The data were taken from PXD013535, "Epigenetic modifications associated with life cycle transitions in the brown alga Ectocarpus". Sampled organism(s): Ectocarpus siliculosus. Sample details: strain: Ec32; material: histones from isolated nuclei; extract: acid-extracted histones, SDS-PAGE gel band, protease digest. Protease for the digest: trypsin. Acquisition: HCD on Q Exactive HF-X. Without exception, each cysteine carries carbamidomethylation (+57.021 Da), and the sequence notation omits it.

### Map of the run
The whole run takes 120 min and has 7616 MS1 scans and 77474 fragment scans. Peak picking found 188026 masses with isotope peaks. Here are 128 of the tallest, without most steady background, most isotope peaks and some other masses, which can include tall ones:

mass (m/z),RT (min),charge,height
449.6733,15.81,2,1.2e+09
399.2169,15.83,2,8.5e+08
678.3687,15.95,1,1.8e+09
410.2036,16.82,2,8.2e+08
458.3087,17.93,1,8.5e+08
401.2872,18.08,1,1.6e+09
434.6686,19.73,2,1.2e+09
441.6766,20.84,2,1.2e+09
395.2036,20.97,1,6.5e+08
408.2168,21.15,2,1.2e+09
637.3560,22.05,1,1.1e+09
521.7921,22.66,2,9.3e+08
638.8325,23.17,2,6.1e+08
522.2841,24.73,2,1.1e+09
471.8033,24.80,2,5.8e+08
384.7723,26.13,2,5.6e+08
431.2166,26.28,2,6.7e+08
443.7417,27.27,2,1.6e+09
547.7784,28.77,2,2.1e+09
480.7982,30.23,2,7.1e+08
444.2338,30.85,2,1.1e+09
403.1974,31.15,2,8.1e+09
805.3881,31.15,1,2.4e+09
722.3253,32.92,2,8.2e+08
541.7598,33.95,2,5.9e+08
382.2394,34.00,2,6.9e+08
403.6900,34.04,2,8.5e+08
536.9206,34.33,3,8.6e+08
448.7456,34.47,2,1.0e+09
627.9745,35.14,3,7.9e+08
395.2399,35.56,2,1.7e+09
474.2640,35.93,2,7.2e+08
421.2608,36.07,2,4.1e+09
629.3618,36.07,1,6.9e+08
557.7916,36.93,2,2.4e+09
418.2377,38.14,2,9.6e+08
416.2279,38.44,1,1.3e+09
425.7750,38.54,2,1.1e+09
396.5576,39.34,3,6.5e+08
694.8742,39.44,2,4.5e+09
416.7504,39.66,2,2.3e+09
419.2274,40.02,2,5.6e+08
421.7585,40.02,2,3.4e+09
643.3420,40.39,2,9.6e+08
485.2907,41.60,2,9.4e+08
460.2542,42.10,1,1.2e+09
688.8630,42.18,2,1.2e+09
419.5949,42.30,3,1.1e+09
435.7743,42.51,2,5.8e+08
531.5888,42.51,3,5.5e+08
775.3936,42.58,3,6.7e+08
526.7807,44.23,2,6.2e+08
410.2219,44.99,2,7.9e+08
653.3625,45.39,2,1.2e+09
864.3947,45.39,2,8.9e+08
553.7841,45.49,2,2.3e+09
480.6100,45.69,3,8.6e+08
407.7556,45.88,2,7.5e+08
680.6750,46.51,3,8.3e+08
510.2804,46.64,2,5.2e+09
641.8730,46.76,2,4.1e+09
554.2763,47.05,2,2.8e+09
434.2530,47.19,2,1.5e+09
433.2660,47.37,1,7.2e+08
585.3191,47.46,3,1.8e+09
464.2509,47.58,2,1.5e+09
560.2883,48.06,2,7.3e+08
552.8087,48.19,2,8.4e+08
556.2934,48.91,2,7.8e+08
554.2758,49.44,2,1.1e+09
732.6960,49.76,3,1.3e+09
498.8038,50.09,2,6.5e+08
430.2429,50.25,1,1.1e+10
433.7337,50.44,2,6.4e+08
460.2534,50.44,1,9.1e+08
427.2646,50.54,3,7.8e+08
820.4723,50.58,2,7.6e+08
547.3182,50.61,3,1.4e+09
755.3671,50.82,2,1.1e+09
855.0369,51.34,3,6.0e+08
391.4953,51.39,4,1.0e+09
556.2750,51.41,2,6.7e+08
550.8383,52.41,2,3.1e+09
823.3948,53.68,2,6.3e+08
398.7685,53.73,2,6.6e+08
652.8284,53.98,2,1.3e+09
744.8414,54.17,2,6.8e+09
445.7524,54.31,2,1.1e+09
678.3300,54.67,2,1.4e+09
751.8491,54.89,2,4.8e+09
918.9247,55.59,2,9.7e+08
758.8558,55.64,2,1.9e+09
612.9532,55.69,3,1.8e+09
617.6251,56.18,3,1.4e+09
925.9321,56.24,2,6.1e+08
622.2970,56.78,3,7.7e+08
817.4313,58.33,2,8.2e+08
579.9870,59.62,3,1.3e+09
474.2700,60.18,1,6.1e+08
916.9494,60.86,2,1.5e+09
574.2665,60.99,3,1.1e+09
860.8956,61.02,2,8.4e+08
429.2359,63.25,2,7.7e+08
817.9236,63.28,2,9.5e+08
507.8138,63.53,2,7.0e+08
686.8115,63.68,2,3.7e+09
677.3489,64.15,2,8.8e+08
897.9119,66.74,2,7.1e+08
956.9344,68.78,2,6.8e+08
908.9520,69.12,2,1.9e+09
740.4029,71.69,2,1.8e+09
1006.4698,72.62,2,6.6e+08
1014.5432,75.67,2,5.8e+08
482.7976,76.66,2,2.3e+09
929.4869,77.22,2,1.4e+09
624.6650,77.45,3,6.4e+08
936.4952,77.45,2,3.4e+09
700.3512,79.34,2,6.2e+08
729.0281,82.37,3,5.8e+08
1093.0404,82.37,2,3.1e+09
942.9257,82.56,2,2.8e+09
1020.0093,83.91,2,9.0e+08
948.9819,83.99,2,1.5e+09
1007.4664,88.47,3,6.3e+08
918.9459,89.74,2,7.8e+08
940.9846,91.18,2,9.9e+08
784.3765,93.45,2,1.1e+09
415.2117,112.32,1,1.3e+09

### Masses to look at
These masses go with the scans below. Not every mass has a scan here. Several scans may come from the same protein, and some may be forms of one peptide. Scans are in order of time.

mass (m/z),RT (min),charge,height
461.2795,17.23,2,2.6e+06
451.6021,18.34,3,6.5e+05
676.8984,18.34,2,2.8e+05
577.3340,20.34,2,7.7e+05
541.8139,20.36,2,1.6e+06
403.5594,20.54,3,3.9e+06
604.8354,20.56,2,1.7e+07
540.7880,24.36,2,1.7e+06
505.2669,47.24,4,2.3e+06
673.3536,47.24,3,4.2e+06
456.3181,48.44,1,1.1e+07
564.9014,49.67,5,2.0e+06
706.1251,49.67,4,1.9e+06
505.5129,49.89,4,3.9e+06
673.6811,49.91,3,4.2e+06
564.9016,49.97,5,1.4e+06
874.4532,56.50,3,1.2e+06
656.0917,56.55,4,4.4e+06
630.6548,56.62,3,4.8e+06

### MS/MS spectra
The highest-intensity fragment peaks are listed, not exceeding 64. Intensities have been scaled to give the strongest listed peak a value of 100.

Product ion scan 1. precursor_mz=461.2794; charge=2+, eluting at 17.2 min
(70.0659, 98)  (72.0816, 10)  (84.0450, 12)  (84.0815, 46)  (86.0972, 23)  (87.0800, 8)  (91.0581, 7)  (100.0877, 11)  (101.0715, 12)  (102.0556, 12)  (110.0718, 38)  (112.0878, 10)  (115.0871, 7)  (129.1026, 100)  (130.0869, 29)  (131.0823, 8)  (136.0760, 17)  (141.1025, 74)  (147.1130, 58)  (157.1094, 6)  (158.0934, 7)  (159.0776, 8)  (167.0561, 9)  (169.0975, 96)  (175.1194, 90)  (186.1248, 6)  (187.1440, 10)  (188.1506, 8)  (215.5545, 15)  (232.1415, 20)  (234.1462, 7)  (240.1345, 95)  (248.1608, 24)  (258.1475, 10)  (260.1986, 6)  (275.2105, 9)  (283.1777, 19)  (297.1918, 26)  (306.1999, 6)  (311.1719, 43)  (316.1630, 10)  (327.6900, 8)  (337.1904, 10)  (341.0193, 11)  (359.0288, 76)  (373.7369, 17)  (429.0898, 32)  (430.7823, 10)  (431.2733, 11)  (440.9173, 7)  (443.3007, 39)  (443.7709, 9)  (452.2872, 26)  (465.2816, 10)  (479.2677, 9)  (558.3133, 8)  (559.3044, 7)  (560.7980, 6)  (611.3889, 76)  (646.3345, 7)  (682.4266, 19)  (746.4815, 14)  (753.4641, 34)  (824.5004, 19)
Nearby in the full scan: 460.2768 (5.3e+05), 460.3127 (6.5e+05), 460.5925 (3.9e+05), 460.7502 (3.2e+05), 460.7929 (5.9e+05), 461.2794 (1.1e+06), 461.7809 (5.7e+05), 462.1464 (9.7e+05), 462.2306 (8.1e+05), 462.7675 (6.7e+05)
Candidate peptides:
1) PAAAPAPAKK (confidence 0.90)
Peak assignments: [(129.1026, "y1-18"), (70.0659, "Imm-P"), (169.0975, "b2"), (240.1345, "b3"), (611.3889, "y6"), (141.1025, "a2"), (147.1130, "y1"), (84.0815, "Imm-K-17"), (311.1719, "b4"), (443.3007, "y4"), (753.4641, "y8"), (130.0869, "y1-17"), (297.1918, "internal-PAK"), (283.1777, "a4"), (682.4266, "y7"), (824.5004, "y9"), (465.2816, "internal-PAPAK"), (337.1904, "internal-APAP"), (479.2677, "b6"), (275.2105, "y2"), (306.1999, "y6^2")]

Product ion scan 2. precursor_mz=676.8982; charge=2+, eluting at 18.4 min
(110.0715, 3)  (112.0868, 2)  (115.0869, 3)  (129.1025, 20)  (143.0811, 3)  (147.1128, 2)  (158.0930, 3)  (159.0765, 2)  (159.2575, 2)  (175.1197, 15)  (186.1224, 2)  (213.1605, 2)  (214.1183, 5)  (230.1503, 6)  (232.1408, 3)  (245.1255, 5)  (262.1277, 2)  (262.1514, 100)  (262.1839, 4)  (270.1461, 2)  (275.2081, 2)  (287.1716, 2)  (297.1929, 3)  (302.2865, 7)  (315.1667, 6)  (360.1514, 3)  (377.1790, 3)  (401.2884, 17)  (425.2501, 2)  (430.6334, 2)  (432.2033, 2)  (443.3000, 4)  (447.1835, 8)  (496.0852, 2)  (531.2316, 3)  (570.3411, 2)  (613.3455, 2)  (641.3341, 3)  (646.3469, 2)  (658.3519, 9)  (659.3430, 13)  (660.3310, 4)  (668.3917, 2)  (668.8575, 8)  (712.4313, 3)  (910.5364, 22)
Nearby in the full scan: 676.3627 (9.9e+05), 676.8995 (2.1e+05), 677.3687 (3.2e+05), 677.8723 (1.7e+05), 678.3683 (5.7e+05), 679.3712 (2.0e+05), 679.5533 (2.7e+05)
Candidate peptides:
1) AAATKPTPTAPAKK (confidence 0.99)
From: Uncharacterized protein (Esi_0283_0013, D8LK88)
Peak assignments: [(910.5364, "y9"), (129.1025, "y1-18"), (315.1667, "b4"), (214.1183, "b3"), (443.3000, "y4"), (712.4313, "y7"), (115.0869, "a2"), (143.0811, "b2"), (425.2501, "b5-18"), (287.1716, "a4"), (668.3917, "prec-17^2"), (570.3411, "y11^2"), (275.2081, "y2"), (186.1224, "a3"), (147.1128, "y1")]

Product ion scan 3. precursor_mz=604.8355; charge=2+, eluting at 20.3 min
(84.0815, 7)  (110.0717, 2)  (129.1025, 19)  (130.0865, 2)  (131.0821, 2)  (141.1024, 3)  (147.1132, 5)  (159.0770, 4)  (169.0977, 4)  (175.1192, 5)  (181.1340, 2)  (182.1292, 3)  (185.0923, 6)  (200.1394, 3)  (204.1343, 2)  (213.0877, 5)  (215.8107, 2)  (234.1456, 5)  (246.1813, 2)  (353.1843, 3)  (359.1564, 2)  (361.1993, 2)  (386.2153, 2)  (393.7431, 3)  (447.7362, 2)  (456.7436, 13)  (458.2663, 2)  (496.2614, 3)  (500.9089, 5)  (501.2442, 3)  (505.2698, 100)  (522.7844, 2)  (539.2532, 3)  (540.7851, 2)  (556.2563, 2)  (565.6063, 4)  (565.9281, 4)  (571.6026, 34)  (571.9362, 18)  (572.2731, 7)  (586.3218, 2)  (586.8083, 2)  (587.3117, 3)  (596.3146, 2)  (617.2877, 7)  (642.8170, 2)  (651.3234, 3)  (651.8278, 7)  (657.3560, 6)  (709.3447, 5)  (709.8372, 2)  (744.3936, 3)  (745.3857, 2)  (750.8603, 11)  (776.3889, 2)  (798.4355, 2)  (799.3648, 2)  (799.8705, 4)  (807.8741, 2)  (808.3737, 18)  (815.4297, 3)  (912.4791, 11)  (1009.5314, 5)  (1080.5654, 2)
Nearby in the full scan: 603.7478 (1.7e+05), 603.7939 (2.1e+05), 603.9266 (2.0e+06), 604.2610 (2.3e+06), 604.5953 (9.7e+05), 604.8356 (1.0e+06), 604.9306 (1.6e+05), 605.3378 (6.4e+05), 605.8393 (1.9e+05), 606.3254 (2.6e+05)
Candidate peptides:
1) KAPPASPPSAASK (confidence 0.99)
From: Uncharacterized protein (Esi_0283_0013, D8LK88)
Peak assignments: [(505.2698, "y11^2"), (129.1025, "y1-18"), (456.7436, "y10^2"), (912.4791, "y10"), (84.0815, "Imm-K-17"), (657.3560, "y7"), (185.0923, "internal-SP"), (147.1132, "y1"), (234.1456, "y2"), (1009.5314, "y11"), (169.0977, "internal-AP"), (159.0770, "internal-AS"), (744.3936, "y8"), (200.1394, "b2"), (496.2614, "y11-18^2"), (141.1024, "internal-AP-28"), (353.1843, "internal-PPAS"), (815.4297, "y9"), (182.1292, "b2-18"), (1080.5654, "y12"), (131.0821, "internal-AS-28"), (447.7362, "y10-18^2"), (596.3146, "prec-17^2"), (540.7851, "y12^2"), (130.0865, "y1-17"), (522.7844, "b12-18^2")]

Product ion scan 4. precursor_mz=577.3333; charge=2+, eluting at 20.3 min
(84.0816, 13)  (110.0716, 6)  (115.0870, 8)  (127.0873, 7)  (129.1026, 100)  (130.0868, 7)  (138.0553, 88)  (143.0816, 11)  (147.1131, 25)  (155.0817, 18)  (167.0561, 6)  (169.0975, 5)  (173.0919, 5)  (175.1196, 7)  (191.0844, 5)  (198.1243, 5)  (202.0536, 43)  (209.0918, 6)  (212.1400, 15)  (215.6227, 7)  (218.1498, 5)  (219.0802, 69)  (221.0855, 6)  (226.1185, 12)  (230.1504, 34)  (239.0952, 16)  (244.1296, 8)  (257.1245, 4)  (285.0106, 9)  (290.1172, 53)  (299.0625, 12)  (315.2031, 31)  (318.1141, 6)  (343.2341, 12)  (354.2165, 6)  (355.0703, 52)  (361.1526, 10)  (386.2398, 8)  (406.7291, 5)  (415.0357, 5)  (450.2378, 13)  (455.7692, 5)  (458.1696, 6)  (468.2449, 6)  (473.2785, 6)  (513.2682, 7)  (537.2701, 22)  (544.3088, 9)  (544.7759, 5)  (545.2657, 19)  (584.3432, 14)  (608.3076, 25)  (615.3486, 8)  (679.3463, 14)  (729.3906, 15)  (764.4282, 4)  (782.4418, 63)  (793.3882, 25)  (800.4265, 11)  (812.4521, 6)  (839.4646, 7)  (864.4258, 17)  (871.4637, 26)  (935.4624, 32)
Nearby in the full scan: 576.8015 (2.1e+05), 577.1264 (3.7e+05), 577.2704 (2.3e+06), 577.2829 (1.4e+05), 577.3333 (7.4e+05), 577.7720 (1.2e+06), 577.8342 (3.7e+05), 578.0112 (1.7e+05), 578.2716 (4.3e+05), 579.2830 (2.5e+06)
Candidate peptides:
1) AATKPTPTAPAK (confidence 0.99)
From: Uncharacterized protein (Esi_0283_0013, D8LK88)
Peak assignments: [(129.1026, "y1-18"), (782.4418, "y8"), (315.2031, "y3"), (147.1131, "y1"), (584.3432, "y6"), (84.0816, "Imm-K-17"), (226.1185, "b3-18"), (143.0816, "b2"), (244.1296, "b3"), (386.2398, "y4"), (115.0870, "a2"), (130.0868, "y1-17"), (839.4646, "b9"), (354.2165, "b4-18"), (455.7692, "y9^2"), (218.1498, "y2"), (764.4282, "y8-18")]

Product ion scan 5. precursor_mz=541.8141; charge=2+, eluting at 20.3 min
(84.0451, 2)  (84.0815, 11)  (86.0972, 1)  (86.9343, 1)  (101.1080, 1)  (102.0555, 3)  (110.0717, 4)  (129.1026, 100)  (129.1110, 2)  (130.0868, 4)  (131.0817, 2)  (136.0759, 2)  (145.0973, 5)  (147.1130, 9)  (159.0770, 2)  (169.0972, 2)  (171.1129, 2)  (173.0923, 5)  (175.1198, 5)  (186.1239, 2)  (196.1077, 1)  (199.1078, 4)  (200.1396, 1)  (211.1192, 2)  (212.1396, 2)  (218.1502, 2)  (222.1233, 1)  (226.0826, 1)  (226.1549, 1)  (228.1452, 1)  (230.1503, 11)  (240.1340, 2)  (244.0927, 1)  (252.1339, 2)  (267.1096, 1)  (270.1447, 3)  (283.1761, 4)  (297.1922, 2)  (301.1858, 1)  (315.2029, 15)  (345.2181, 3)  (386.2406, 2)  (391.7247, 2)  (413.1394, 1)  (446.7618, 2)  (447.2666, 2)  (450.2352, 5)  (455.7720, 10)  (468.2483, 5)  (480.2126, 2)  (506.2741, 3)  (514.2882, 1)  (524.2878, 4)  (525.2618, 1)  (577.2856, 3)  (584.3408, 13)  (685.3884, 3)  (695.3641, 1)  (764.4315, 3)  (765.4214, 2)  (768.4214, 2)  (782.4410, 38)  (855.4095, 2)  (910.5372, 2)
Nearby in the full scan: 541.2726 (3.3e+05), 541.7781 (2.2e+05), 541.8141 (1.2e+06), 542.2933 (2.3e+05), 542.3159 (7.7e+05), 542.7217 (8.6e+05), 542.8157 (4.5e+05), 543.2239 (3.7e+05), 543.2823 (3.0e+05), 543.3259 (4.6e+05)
Against scan 4, this peptide measures about 71.04 Da lighter. The two peak together, so the shorter may have broken off the longer in the ion source. The peaks in common include scan 4's y1, y2, y3, y4, y6, y8 and y9^2. Moved by the same mass: scan 4's b3 to 173.0923 (b2 here), b9 to 768.4214 (b8 here).
Candidate peptides:
1) ATKPTPTAPAK (confidence 0.99)
From: Uncharacterized protein (Esi_0283_0013, D8LK88)
Peak assignments: [(129.1026, "y1-18"), (782.4410, "y8"), (315.2029, "y3"), (584.3408, "y6"), (84.0815, "Imm-K-17"), (455.7720, "y9^2"), (147.1130, "y1"), (468.2483, "internal-PTPTA"), (145.0973, "a2"), (173.0923, "b2"), (130.0868, "y1-17"), (283.1761, "b3-18"), (764.4315, "y8-18"), (685.3884, "y7"), (270.1447, "internal-PTA"), (240.1340, "internal-APA"), (386.2406, "y4"), (391.7247, "y8^2"), (910.5372, "y9"), (768.4214, "b8"), (252.1339, "internal-PTA-18"), (218.1502, "y2"), (765.4214, "y8-17"), (297.1922, "y3-18"), (446.7618, "y9-18^2"), (301.1858, "b3"), (200.1396, "y2-18"), (101.1080, "Imm-K")]

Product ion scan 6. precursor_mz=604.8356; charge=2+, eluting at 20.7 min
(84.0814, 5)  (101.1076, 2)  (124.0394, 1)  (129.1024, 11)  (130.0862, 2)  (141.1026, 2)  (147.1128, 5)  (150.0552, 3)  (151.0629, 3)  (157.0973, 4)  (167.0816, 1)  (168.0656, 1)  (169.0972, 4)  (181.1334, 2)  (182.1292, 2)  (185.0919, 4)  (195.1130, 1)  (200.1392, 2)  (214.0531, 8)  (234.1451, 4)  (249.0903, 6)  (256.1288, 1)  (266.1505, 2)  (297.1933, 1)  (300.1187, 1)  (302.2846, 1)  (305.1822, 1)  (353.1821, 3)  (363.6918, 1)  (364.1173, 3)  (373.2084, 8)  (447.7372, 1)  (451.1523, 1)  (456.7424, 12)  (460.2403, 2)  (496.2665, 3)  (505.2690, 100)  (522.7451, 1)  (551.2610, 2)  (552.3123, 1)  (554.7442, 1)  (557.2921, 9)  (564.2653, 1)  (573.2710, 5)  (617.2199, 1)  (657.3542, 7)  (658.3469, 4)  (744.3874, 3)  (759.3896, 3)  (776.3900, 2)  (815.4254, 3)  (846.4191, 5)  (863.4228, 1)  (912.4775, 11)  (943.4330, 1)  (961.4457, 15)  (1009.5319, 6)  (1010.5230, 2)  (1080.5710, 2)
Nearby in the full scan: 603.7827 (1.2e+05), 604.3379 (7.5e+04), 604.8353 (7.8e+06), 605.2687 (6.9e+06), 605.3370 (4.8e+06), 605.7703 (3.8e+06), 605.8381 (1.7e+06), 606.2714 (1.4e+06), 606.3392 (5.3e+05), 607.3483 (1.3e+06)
Same precursor as scan 3 and at about the same time. Recurring here: that scan's y7, y8, y9, y10, y10^2, y11, y11^2 and y12.
Candidate peptides:
1) KAPPASPPSAASK (confidence 0.99)
From: Uncharacterized protein (Esi_0283_0013, D8LK88)
Peak assignments: [(505.2690, "y11^2"), (456.7424, "y10^2"), (912.4775, "y10"), (129.1024, "y1-18"), (657.3542, "y7"), (1009.5319, "y11"), (84.0814, "Imm-K-17"), (147.1128, "y1"), (185.0919, "internal-SP"), (157.0973, "internal-SP-28"), (234.1451, "y2"), (169.0972, "internal-AP"), (496.2665, "y11-18^2"), (744.3874, "y8"), (353.1821, "internal-PPAS"), (815.4254, "y9"), (141.1026, "internal-AP-28"), (182.1292, "b2-18"), (130.0862, "y1-17"), (200.1392, "b2"), (101.1076, "a1"), (1080.5710, "y12"), (266.1505, "internal-APP"), (167.0816, "internal-SP-18"), (305.1822, "y3"), (297.1933, "b3"), (552.3123, "b6"), (195.1130, "internal-PP"), (256.1288, "internal-PAS"), (447.7372, "y10-18^2"), (363.6918, "y8-18^2")]
Likely also present: TM(ox)DSTTPSPEK/2 at m/z 605.27, with b2 249.0903, b3 364.1173, y3 373.2084, b4 451.1523, y4 460.2403, y5 557.2921, y7 759.3896, y8 846.4191, y9 961.4457

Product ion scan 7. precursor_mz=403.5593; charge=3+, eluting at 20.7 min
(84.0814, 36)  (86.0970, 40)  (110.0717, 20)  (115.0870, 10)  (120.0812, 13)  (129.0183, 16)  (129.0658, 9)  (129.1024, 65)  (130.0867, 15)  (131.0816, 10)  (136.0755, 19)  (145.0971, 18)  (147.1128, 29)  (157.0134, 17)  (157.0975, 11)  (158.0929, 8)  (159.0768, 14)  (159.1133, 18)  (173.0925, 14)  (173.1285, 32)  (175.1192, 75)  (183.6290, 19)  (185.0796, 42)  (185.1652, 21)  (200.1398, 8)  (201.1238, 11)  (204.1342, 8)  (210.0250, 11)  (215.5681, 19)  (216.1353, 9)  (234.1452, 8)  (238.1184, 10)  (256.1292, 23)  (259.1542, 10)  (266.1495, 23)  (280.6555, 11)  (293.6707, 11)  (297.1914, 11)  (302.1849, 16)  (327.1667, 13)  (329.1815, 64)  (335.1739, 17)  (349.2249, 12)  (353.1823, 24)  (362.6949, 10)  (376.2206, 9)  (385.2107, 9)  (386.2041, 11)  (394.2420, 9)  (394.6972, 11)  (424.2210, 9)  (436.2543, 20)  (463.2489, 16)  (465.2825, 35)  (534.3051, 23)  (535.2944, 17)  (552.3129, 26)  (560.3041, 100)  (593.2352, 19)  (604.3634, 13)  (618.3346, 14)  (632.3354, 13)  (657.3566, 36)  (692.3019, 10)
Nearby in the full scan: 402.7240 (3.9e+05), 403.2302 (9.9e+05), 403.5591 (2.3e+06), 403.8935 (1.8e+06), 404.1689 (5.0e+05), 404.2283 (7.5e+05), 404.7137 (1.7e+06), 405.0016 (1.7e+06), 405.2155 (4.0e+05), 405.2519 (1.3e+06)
Same neutral mass as scan 3, in a different charge state and at about the same time. The peaks in common include that scan's b2, y1, y2 and y7.
Candidate peptides:
1) KAPPASPPSAASK (confidence 0.99)
From: Uncharacterized protein (Esi_0283_0013, D8LK88)
Peak assignments: [(560.3041, "y6"), (129.1024, "y1-18"), (329.1815, "y7^2"), (84.0814, "Imm-K-17"), (657.3566, "y7"), (465.2825, "b5"), (147.1128, "y1"), (552.3129, "b6"), (353.1823, "internal-PPAS"), (266.1495, "internal-APP"), (256.1292, "internal-PAS"), (534.3051, "b6-18"), (463.2489, "y5"), (130.0867, "y1-17"), (327.1667, "internal-PSAA"), (632.3354, "b7-17"), (280.6555, "y6^2"), (297.1914, "b3"), (238.1184, "internal-PAS-18"), (394.2420, "b4"), (216.1353, "y2-18"), (376.2206, "y4"), (424.2210, "internal-PPSAA"), (234.1452, "y2"), (200.1398, "b2")]

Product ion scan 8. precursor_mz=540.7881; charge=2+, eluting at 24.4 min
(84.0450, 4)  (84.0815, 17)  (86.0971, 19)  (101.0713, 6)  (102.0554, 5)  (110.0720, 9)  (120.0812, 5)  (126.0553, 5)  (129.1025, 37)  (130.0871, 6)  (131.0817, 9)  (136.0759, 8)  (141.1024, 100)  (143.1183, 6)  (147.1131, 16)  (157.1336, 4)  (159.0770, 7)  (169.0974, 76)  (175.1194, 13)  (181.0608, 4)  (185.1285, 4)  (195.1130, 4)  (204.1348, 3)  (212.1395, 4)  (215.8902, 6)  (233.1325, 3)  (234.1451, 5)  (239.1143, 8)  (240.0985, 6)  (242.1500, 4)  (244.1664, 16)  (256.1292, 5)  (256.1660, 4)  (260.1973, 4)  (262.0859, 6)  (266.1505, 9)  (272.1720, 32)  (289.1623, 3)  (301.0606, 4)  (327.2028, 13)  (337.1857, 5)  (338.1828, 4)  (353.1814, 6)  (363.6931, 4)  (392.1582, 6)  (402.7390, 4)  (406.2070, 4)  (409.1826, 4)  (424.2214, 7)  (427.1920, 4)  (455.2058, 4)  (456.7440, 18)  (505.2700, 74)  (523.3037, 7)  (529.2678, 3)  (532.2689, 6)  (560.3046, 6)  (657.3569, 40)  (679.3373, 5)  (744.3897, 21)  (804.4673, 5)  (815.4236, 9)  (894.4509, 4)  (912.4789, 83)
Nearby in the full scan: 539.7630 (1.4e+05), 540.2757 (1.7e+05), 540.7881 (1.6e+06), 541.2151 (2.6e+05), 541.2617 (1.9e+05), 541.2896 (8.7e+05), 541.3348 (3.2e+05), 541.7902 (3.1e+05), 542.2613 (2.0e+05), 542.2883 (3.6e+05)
Against scan 7, the neutral mass is about 128.09 Da lighter. Shared peaks include that scan's y1, y2, y6 and y7. Shifted by that mass: scan 7's b3 to 169.0974 (b2 here), b4 to 266.1505 (b3 here), b5 to 337.1857 (b4 here), b6 to 424.2214 (b5 here).
Candidate peptides:
1) APPASPPSAASK (confidence 0.99)
From: Uncharacterized protein (Esi_0283_0013, D8LK88)
Peak assignments: [(141.1024, "a2"), (912.4789, "y10"), (169.0974, "b2"), (505.2700, "y11^2"), (657.3569, "y7"), (129.1025, "y1-18"), (744.3897, "y8"), (456.7440, "y10^2"), (84.0815, "Imm-K-17"), (147.1131, "y1"), (266.1505, "b3"), (131.0817, "internal-AS-28"), (815.4236, "y9"), (159.0770, "internal-AS"), (424.2214, "b5"), (130.0871, "y1-17"), (353.1814, "internal-PPAS"), (560.3046, "y6"), (337.1857, "b4"), (256.1292, "internal-PAS"), (234.1451, "y2"), (406.2070, "b5-18"), (363.6931, "y8-18^2"), (195.1130, "internal-PP")]

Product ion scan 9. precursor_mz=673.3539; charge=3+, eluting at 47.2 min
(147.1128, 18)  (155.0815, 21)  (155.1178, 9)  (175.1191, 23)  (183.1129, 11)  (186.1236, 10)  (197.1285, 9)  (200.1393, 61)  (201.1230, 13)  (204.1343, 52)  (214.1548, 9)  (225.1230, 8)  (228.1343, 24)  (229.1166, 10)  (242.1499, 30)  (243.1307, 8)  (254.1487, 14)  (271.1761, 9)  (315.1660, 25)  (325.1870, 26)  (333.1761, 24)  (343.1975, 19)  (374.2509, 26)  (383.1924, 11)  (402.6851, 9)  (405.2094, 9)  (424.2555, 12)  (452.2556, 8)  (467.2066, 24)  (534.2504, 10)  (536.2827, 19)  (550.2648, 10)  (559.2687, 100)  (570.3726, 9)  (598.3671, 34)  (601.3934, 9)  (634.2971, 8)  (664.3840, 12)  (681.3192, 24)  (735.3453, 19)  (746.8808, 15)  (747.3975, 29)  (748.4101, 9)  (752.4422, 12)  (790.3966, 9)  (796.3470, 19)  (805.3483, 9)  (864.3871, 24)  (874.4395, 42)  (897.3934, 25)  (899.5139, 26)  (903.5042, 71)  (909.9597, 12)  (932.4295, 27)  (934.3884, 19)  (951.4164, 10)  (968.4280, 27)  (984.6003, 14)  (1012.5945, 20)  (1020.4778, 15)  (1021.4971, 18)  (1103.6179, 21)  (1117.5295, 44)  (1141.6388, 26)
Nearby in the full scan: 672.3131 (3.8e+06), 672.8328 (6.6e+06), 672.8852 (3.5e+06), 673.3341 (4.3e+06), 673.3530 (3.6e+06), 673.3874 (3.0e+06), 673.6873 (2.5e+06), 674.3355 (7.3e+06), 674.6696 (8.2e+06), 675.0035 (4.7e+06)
Candidate peptides:
1) AKAPASPFGGLFGGNGGGAEKK (confidence 0.90)
From: Uncharacterized protein (Esi_0283_0013, D8LK88)
Peak assignments: [(200.1393, "b2"), (874.4395, "y10"), (315.1660, "y7-17^2"), (1021.4971, "y11"), (147.1128, "y1"), (746.8808, "y16^2"), (254.1487, "b3-17"), (909.9597, "y20^2"), (183.1129, "b2-17"), (271.1761, "b3"), (790.3966, "y17^2")]
Likely also present: RLQTVPGFIEGK/2 at m/z 672.89, with y2 204.1343, y3 333.1761, b5 598.3671, b7 752.4422, b8 899.5139, b9 1012.5945, b10 1141.6388

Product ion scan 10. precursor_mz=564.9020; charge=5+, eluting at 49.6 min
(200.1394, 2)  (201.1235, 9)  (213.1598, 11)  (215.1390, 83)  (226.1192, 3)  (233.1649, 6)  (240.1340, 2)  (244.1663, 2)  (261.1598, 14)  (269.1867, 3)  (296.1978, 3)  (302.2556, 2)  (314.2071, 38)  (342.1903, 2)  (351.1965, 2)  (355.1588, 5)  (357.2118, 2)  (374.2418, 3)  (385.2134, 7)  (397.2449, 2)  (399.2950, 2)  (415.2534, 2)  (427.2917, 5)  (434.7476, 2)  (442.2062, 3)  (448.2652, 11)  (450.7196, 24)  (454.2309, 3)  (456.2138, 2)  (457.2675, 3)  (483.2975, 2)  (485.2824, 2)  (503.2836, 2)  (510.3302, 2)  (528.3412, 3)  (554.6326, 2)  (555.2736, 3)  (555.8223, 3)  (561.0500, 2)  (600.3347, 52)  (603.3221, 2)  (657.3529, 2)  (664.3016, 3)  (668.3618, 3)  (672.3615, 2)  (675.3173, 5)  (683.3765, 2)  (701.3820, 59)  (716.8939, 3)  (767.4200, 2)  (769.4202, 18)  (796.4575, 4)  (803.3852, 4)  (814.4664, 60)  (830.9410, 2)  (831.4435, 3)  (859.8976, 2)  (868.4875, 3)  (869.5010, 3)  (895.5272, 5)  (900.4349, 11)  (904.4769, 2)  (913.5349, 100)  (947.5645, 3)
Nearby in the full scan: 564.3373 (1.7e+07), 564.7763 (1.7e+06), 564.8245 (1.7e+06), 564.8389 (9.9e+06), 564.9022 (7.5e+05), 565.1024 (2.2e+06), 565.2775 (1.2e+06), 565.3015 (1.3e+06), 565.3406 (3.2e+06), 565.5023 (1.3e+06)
Candidate peptides:
1) AKAPSSPFGGLFGGNGGN(deam)GAKPAAPKPAAPK (confidence 0.30)
2) AKAPSSPFGGLFGGN(deam)GGNGAKPAAPKPAAPK (confidence 0.10)
The doubt is over which residue is modified.
From: Uncharacterized protein (Esi_0283_0013, D8LK88), if the peptide is right
Peak assignments, taking the likeliest candidate: [(716.8939, "y16^2"), (947.5645, "y10"), (831.4435, "y19^2 M+1"), (351.1965, "b4-17"), (904.4769, "y20^2"), (244.1663, "y2"), (603.3221, "y20^3"), (830.9410, "y19^2"), (200.1394, "b2"), (483.2975, "y5")]

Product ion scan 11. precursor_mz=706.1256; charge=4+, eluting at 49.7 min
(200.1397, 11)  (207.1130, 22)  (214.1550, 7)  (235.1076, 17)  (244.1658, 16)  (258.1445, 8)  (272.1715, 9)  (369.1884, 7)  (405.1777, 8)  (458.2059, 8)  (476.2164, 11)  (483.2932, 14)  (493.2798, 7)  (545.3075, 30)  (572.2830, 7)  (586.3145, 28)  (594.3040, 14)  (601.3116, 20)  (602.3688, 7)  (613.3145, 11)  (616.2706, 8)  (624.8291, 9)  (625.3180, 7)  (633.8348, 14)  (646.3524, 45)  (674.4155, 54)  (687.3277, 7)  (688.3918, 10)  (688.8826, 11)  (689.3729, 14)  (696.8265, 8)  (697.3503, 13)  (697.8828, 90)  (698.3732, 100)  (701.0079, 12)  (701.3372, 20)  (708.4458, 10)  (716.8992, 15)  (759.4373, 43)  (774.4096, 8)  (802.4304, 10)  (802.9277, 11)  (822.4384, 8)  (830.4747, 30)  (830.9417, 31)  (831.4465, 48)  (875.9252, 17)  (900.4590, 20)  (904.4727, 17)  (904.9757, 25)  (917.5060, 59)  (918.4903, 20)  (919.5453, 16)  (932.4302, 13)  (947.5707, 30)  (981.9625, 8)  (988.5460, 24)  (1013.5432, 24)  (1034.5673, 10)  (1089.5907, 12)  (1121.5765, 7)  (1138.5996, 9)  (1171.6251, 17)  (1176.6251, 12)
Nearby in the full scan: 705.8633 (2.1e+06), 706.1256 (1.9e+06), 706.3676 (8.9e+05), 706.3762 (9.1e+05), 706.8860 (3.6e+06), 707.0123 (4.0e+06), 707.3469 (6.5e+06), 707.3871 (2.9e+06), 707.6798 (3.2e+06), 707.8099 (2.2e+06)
Candidate peptides:
1) AKAPSSPFGGLFGGNGGN(deam)GAKPAAPKPAAPK at M+1 (confidence 0.90)
From: Uncharacterized protein (Esi_0283_0013, D8LK88)
Peak assignments: [(831.4465, "y19^2 M+1"), (830.9417, "y19^2"), (947.5707, "y10"), (904.9757, "y20^2 M+1"), (1013.5432, "b11"), (900.4590, "b10"), (904.4727, "y20^2"), (244.1658, "y2"), (716.8992, "y16^2"), (483.2932, "y5"), (802.9277, "y18^2 M+1"), (200.1397, "b2"), (802.4304, "y18^2"), (708.4458, "y7"), (688.3918, "y15^2"), (822.4384, "y19-17^2"), (625.3180, "b21^3"), (602.3688, "y13^2")]

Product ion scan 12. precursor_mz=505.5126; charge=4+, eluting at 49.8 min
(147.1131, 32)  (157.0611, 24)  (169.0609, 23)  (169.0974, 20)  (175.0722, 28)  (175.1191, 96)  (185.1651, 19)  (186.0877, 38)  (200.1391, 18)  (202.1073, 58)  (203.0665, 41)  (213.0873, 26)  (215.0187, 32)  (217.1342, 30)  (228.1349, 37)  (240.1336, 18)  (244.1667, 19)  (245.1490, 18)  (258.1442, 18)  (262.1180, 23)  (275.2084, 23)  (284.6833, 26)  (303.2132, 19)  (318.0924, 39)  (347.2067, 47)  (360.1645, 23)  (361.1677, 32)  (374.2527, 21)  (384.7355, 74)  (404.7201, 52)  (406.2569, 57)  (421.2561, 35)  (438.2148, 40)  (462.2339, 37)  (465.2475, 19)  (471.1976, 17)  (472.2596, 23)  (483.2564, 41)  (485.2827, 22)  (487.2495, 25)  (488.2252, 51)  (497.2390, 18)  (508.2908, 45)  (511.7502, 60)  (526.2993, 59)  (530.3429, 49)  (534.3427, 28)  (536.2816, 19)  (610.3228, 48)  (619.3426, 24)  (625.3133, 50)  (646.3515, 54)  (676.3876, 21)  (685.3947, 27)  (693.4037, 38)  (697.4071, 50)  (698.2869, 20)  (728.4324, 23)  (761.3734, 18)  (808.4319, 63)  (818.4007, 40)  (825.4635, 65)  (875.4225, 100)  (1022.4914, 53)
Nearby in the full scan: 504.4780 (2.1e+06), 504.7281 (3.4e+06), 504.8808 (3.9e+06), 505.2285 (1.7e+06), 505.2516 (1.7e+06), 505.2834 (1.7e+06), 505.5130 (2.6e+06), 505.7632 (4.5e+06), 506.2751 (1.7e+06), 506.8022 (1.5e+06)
Relative to scan 9, the neutral mass is about 0.98 Da heavier. The peaks in common include scan 9's b2 and y1. Moved by the same mass: scan 9's y10 to 875.4225, y11 to 1022.4914.
Candidate peptides:
1) AKAPASPFGGLFGGN(deam)GGGAEKK (confidence 0.90)
From: Uncharacterized protein (Esi_0283_0013, D8LK88)
Peak assignments: [(875.4225, "y10"), (511.7502, "y11^2"), (526.2993, "b6"), (646.3515, "y7"), (1022.4914, "y11"), (625.3133, "y14^2"), (508.2908, "b6-18"), (438.2148, "y10^2"), (818.4007, "y9"), (186.0877, "internal-GGA"), (228.1349, "internal-GGL"), (421.2561, "b5-18"), (147.1131, "y1"), (472.2596, "internal-PFGGL"), (262.1180, "internal-FGG"), (275.2084, "y2"), (200.1391, "b2"), (258.1442, "y5-17^2"), (761.3734, "y8"), (240.1336, "internal-APA")]

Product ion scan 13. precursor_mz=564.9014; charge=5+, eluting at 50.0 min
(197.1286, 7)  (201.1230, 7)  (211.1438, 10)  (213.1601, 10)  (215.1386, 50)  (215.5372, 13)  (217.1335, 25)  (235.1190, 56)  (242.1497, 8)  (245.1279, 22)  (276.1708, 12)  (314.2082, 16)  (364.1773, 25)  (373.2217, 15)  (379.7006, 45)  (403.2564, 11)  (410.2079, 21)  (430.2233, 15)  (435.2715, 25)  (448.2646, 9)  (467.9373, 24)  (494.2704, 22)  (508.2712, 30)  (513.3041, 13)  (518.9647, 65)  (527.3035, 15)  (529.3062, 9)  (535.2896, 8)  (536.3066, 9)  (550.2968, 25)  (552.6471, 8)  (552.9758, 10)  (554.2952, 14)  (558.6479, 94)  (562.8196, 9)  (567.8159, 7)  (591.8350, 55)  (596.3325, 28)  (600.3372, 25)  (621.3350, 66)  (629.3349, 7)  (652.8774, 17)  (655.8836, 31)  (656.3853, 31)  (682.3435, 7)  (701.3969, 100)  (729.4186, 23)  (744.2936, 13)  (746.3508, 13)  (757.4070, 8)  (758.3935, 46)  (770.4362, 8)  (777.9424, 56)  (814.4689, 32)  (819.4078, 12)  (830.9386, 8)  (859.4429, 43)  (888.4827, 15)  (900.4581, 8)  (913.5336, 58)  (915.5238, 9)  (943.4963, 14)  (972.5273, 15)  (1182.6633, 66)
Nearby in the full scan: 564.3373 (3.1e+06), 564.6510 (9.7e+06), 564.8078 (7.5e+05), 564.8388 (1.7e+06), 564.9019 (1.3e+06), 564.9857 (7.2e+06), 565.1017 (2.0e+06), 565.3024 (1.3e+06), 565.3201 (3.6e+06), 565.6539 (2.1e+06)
Candidate peptides: unknown

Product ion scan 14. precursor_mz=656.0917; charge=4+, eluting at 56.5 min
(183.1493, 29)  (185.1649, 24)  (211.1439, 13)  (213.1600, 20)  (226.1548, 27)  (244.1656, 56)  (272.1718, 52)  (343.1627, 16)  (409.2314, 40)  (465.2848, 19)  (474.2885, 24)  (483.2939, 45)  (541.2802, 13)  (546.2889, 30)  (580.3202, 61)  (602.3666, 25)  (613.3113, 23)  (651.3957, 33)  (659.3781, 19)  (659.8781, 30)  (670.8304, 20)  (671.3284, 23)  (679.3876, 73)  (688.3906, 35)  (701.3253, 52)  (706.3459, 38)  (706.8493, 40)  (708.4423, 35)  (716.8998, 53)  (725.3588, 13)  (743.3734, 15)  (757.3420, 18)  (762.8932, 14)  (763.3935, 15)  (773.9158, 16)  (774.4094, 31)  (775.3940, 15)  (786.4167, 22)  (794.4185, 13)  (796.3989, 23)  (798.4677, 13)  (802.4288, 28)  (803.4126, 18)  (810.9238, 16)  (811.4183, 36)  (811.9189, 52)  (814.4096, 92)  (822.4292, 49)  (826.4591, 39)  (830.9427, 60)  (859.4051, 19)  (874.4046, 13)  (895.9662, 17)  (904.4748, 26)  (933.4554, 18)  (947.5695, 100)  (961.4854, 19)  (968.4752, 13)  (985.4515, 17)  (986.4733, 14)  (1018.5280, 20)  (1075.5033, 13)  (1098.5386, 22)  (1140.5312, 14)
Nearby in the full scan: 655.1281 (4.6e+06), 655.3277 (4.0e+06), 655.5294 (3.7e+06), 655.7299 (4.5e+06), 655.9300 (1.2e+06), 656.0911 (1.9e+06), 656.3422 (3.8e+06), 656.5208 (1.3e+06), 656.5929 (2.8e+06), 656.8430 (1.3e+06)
Candidate peptides:
1) APSSPFGGLFGGNGGN(deam)GAKPAAPKPAAPK (confidence 0.98)
From: Uncharacterized protein (Esi_0283_0013, D8LK88)
Peak assignments: [(947.5695, "y10"), (814.4096, "b9"), (830.9427, "y19^2"), (244.1656, "y2"), (716.8998, "y16^2"), (701.3253, "b8"), (822.4292, "y19-17^2"), (483.2939, "y5"), (688.3906, "y15^2"), (708.4423, "y7"), (659.8781, "y14^2"), (802.4288, "y18^2"), (226.1548, "y2-18"), (904.4748, "y20^2"), (602.3666, "y13^2"), (474.2885, "y10^2"), (796.3989, "b9-18"), (786.4167, "a9"), (465.2848, "internal-PAAPK"), (961.4854, "b10"), (895.9662, "y20-17^2"), (773.9158, "y17^2"), (343.1627, "b4")]

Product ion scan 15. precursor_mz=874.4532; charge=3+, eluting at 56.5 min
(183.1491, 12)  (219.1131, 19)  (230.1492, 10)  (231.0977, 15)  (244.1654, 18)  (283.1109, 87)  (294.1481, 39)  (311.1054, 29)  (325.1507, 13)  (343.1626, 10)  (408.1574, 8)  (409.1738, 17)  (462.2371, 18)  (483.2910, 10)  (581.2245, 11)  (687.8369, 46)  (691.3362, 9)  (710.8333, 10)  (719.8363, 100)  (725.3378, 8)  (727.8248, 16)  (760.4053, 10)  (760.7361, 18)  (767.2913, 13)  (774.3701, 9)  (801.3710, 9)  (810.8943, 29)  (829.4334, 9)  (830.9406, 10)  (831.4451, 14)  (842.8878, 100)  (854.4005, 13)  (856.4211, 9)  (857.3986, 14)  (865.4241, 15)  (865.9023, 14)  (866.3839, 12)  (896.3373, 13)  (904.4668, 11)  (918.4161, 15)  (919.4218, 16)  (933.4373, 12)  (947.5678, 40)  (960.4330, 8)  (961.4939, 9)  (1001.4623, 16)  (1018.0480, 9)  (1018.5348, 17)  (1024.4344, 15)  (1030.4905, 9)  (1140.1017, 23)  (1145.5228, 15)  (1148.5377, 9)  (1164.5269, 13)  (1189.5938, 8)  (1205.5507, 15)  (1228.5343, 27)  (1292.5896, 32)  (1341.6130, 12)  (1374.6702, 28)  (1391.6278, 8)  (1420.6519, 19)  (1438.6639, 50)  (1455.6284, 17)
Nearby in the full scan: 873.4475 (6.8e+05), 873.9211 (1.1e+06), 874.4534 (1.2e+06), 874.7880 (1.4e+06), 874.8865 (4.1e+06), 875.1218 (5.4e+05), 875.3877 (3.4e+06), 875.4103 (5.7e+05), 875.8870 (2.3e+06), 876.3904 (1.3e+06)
Candidate peptides:
1) APSSPFGGLFGGN(deam)GGNGAKPAAPKPAAPK (confidence 0.45)
2) APSSPFGGLFGGNGGN(deam)GAKPAAPKPAAPK (confidence 0.35)
The doubt is over which residue is modified.
From: Uncharacterized protein (Esi_0283_0013, D8LK88), if the peptide is right
Peak assignments, taking the likeliest candidate: [(947.5678, "y10"), (1140.1017, "y25^2"), (244.1654, "y2"), (831.4451, "y19^2 M+1"), (325.1507, "b4-18"), (904.4668, "y20^2"), (483.2910, "y5"), (830.9406, "y19^2"), (343.1626, "b4"), (961.4939, "b10"), (1018.0480, "y23^2"), (1189.5938, "b27^2")]

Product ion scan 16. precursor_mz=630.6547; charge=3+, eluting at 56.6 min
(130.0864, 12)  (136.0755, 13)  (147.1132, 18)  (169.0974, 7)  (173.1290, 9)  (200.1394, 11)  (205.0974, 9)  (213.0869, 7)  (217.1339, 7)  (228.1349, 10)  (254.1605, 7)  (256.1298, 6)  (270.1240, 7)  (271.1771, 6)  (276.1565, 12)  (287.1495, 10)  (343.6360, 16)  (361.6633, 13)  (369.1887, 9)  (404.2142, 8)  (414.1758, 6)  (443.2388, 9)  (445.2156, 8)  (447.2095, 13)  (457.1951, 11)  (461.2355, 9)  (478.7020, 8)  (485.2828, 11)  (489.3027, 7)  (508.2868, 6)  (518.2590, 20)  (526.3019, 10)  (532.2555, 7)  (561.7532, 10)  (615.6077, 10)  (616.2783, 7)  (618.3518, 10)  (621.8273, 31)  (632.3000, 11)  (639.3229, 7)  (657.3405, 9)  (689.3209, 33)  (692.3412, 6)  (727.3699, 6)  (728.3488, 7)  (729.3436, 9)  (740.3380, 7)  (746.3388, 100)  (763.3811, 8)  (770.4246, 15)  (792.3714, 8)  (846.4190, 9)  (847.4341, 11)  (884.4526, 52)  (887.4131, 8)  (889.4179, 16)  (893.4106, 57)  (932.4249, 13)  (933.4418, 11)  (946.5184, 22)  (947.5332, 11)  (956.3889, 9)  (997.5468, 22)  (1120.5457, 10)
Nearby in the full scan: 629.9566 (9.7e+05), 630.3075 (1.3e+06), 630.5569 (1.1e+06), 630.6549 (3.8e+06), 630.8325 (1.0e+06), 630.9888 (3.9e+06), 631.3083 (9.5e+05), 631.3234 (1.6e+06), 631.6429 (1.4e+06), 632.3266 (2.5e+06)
Against scan 9, the neutral mass is about 128.10 Da lighter. Recurring here: scan 9's b2, b3 and y1. Moved by the same mass: that scan's y10 to 746.3388 (y9 here), y11 to 893.4106 (y10 here).
Candidate peptides:
1) AKAPASPFGGLFGGNGGGAEK (confidence 0.99)
From: Uncharacterized protein (Esi_0283_0013, D8LK88)
Peak assignments: [(746.3388, "y9"), (893.4106, "y10"), (884.4526, "b10"), (689.3209, "y8"), (997.5468, "b11"), (518.2590, "y6"), (147.1132, "y1"), (770.4246, "b8"), (447.2095, "y10^2"), (130.0864, "y1-17"), (276.1565, "y2"), (632.3000, "y7"), (200.1394, "b2"), (526.3019, "b6"), (1120.5457, "y13"), (228.1349, "internal-GGL"), (205.0974, "internal-FG"), (461.2355, "y5"), (404.2142, "y4"), (763.3811, "b18-18^2"), (169.0974, "internal-AP"), (532.2555, "y12^2"), (508.2868, "b6-18"), (256.1298, "internal-PAS"), (271.1771, "b3")]

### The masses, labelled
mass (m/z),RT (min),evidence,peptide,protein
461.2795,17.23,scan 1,PAAAPAPAKK,-
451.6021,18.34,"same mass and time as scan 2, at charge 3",AAATKPTPTAPAKK,Uncharacterized protein (D8LK88)
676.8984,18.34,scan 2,AAATKPTPTAPAKK,Uncharacterized protein (D8LK88)
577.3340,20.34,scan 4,AATKPTPTAPAK,Uncharacterized protein (D8LK88)
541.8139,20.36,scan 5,ATKPTPTAPAK,Uncharacterized protein (D8LK88)
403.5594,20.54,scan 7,KAPPASPPSAASK,Uncharacterized protein (D8LK88)
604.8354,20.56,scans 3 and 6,KAPPASPPSAASK,Uncharacterized protein (D8LK88)
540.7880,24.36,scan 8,APPASPPSAASK,Uncharacterized protein (D8LK88)
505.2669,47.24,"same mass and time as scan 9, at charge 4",AKAPASPFGGLFGGNGGGAEKK,Uncharacterized protein (D8LK88)
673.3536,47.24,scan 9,AKAPASPFGGLFGGNGGGAEKK,Uncharacterized protein (D8LK88)
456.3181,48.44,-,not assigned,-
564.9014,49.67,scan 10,AKAPSSPFGGLFGGNGGN(deam)GAKPAAPKPAAPK (only a guess),"Uncharacterized protein (D8LK88), if the peptide is right"
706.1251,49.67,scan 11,AKAPSSPFGGLFGGNGGN(deam)GAKPAAPKPAAPK at M+1,Uncharacterized protein (D8LK88)
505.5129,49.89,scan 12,AKAPASPFGGLFGGN(deam)GGGAEKK,Uncharacterized protein (D8LK88)
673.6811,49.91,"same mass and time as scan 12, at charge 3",AKAPASPFGGLFGGN(deam)GGGAEKK,Uncharacterized protein (D8LK88)
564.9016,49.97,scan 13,not assigned,-
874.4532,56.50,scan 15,APSSPFGGLFGGN(deam)GGNGAKPAAPKPAAPK (only a guess),"Uncharacterized protein (D8LK88), if the peptide is right"
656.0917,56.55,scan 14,APSSPFGGLFGGNGGN(deam)GAKPAAPKPAAPK,Uncharacterized protein (D8LK88)
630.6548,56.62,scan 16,AKAPASPFGGLFGGNGGGAEK,Uncharacterized protein (D8LK88)

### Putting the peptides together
- Scans 2, 3, 4, 5, 6, 7, 8, 9, 11, 12, 14 and 16: 9 peptides of Uncharacterized protein (Esi_0283_0013, D8LK88). These scans cover residues 617-642, 645-675 and 693-714 of its 902 residues. Scans 10 and 15 may belong here too.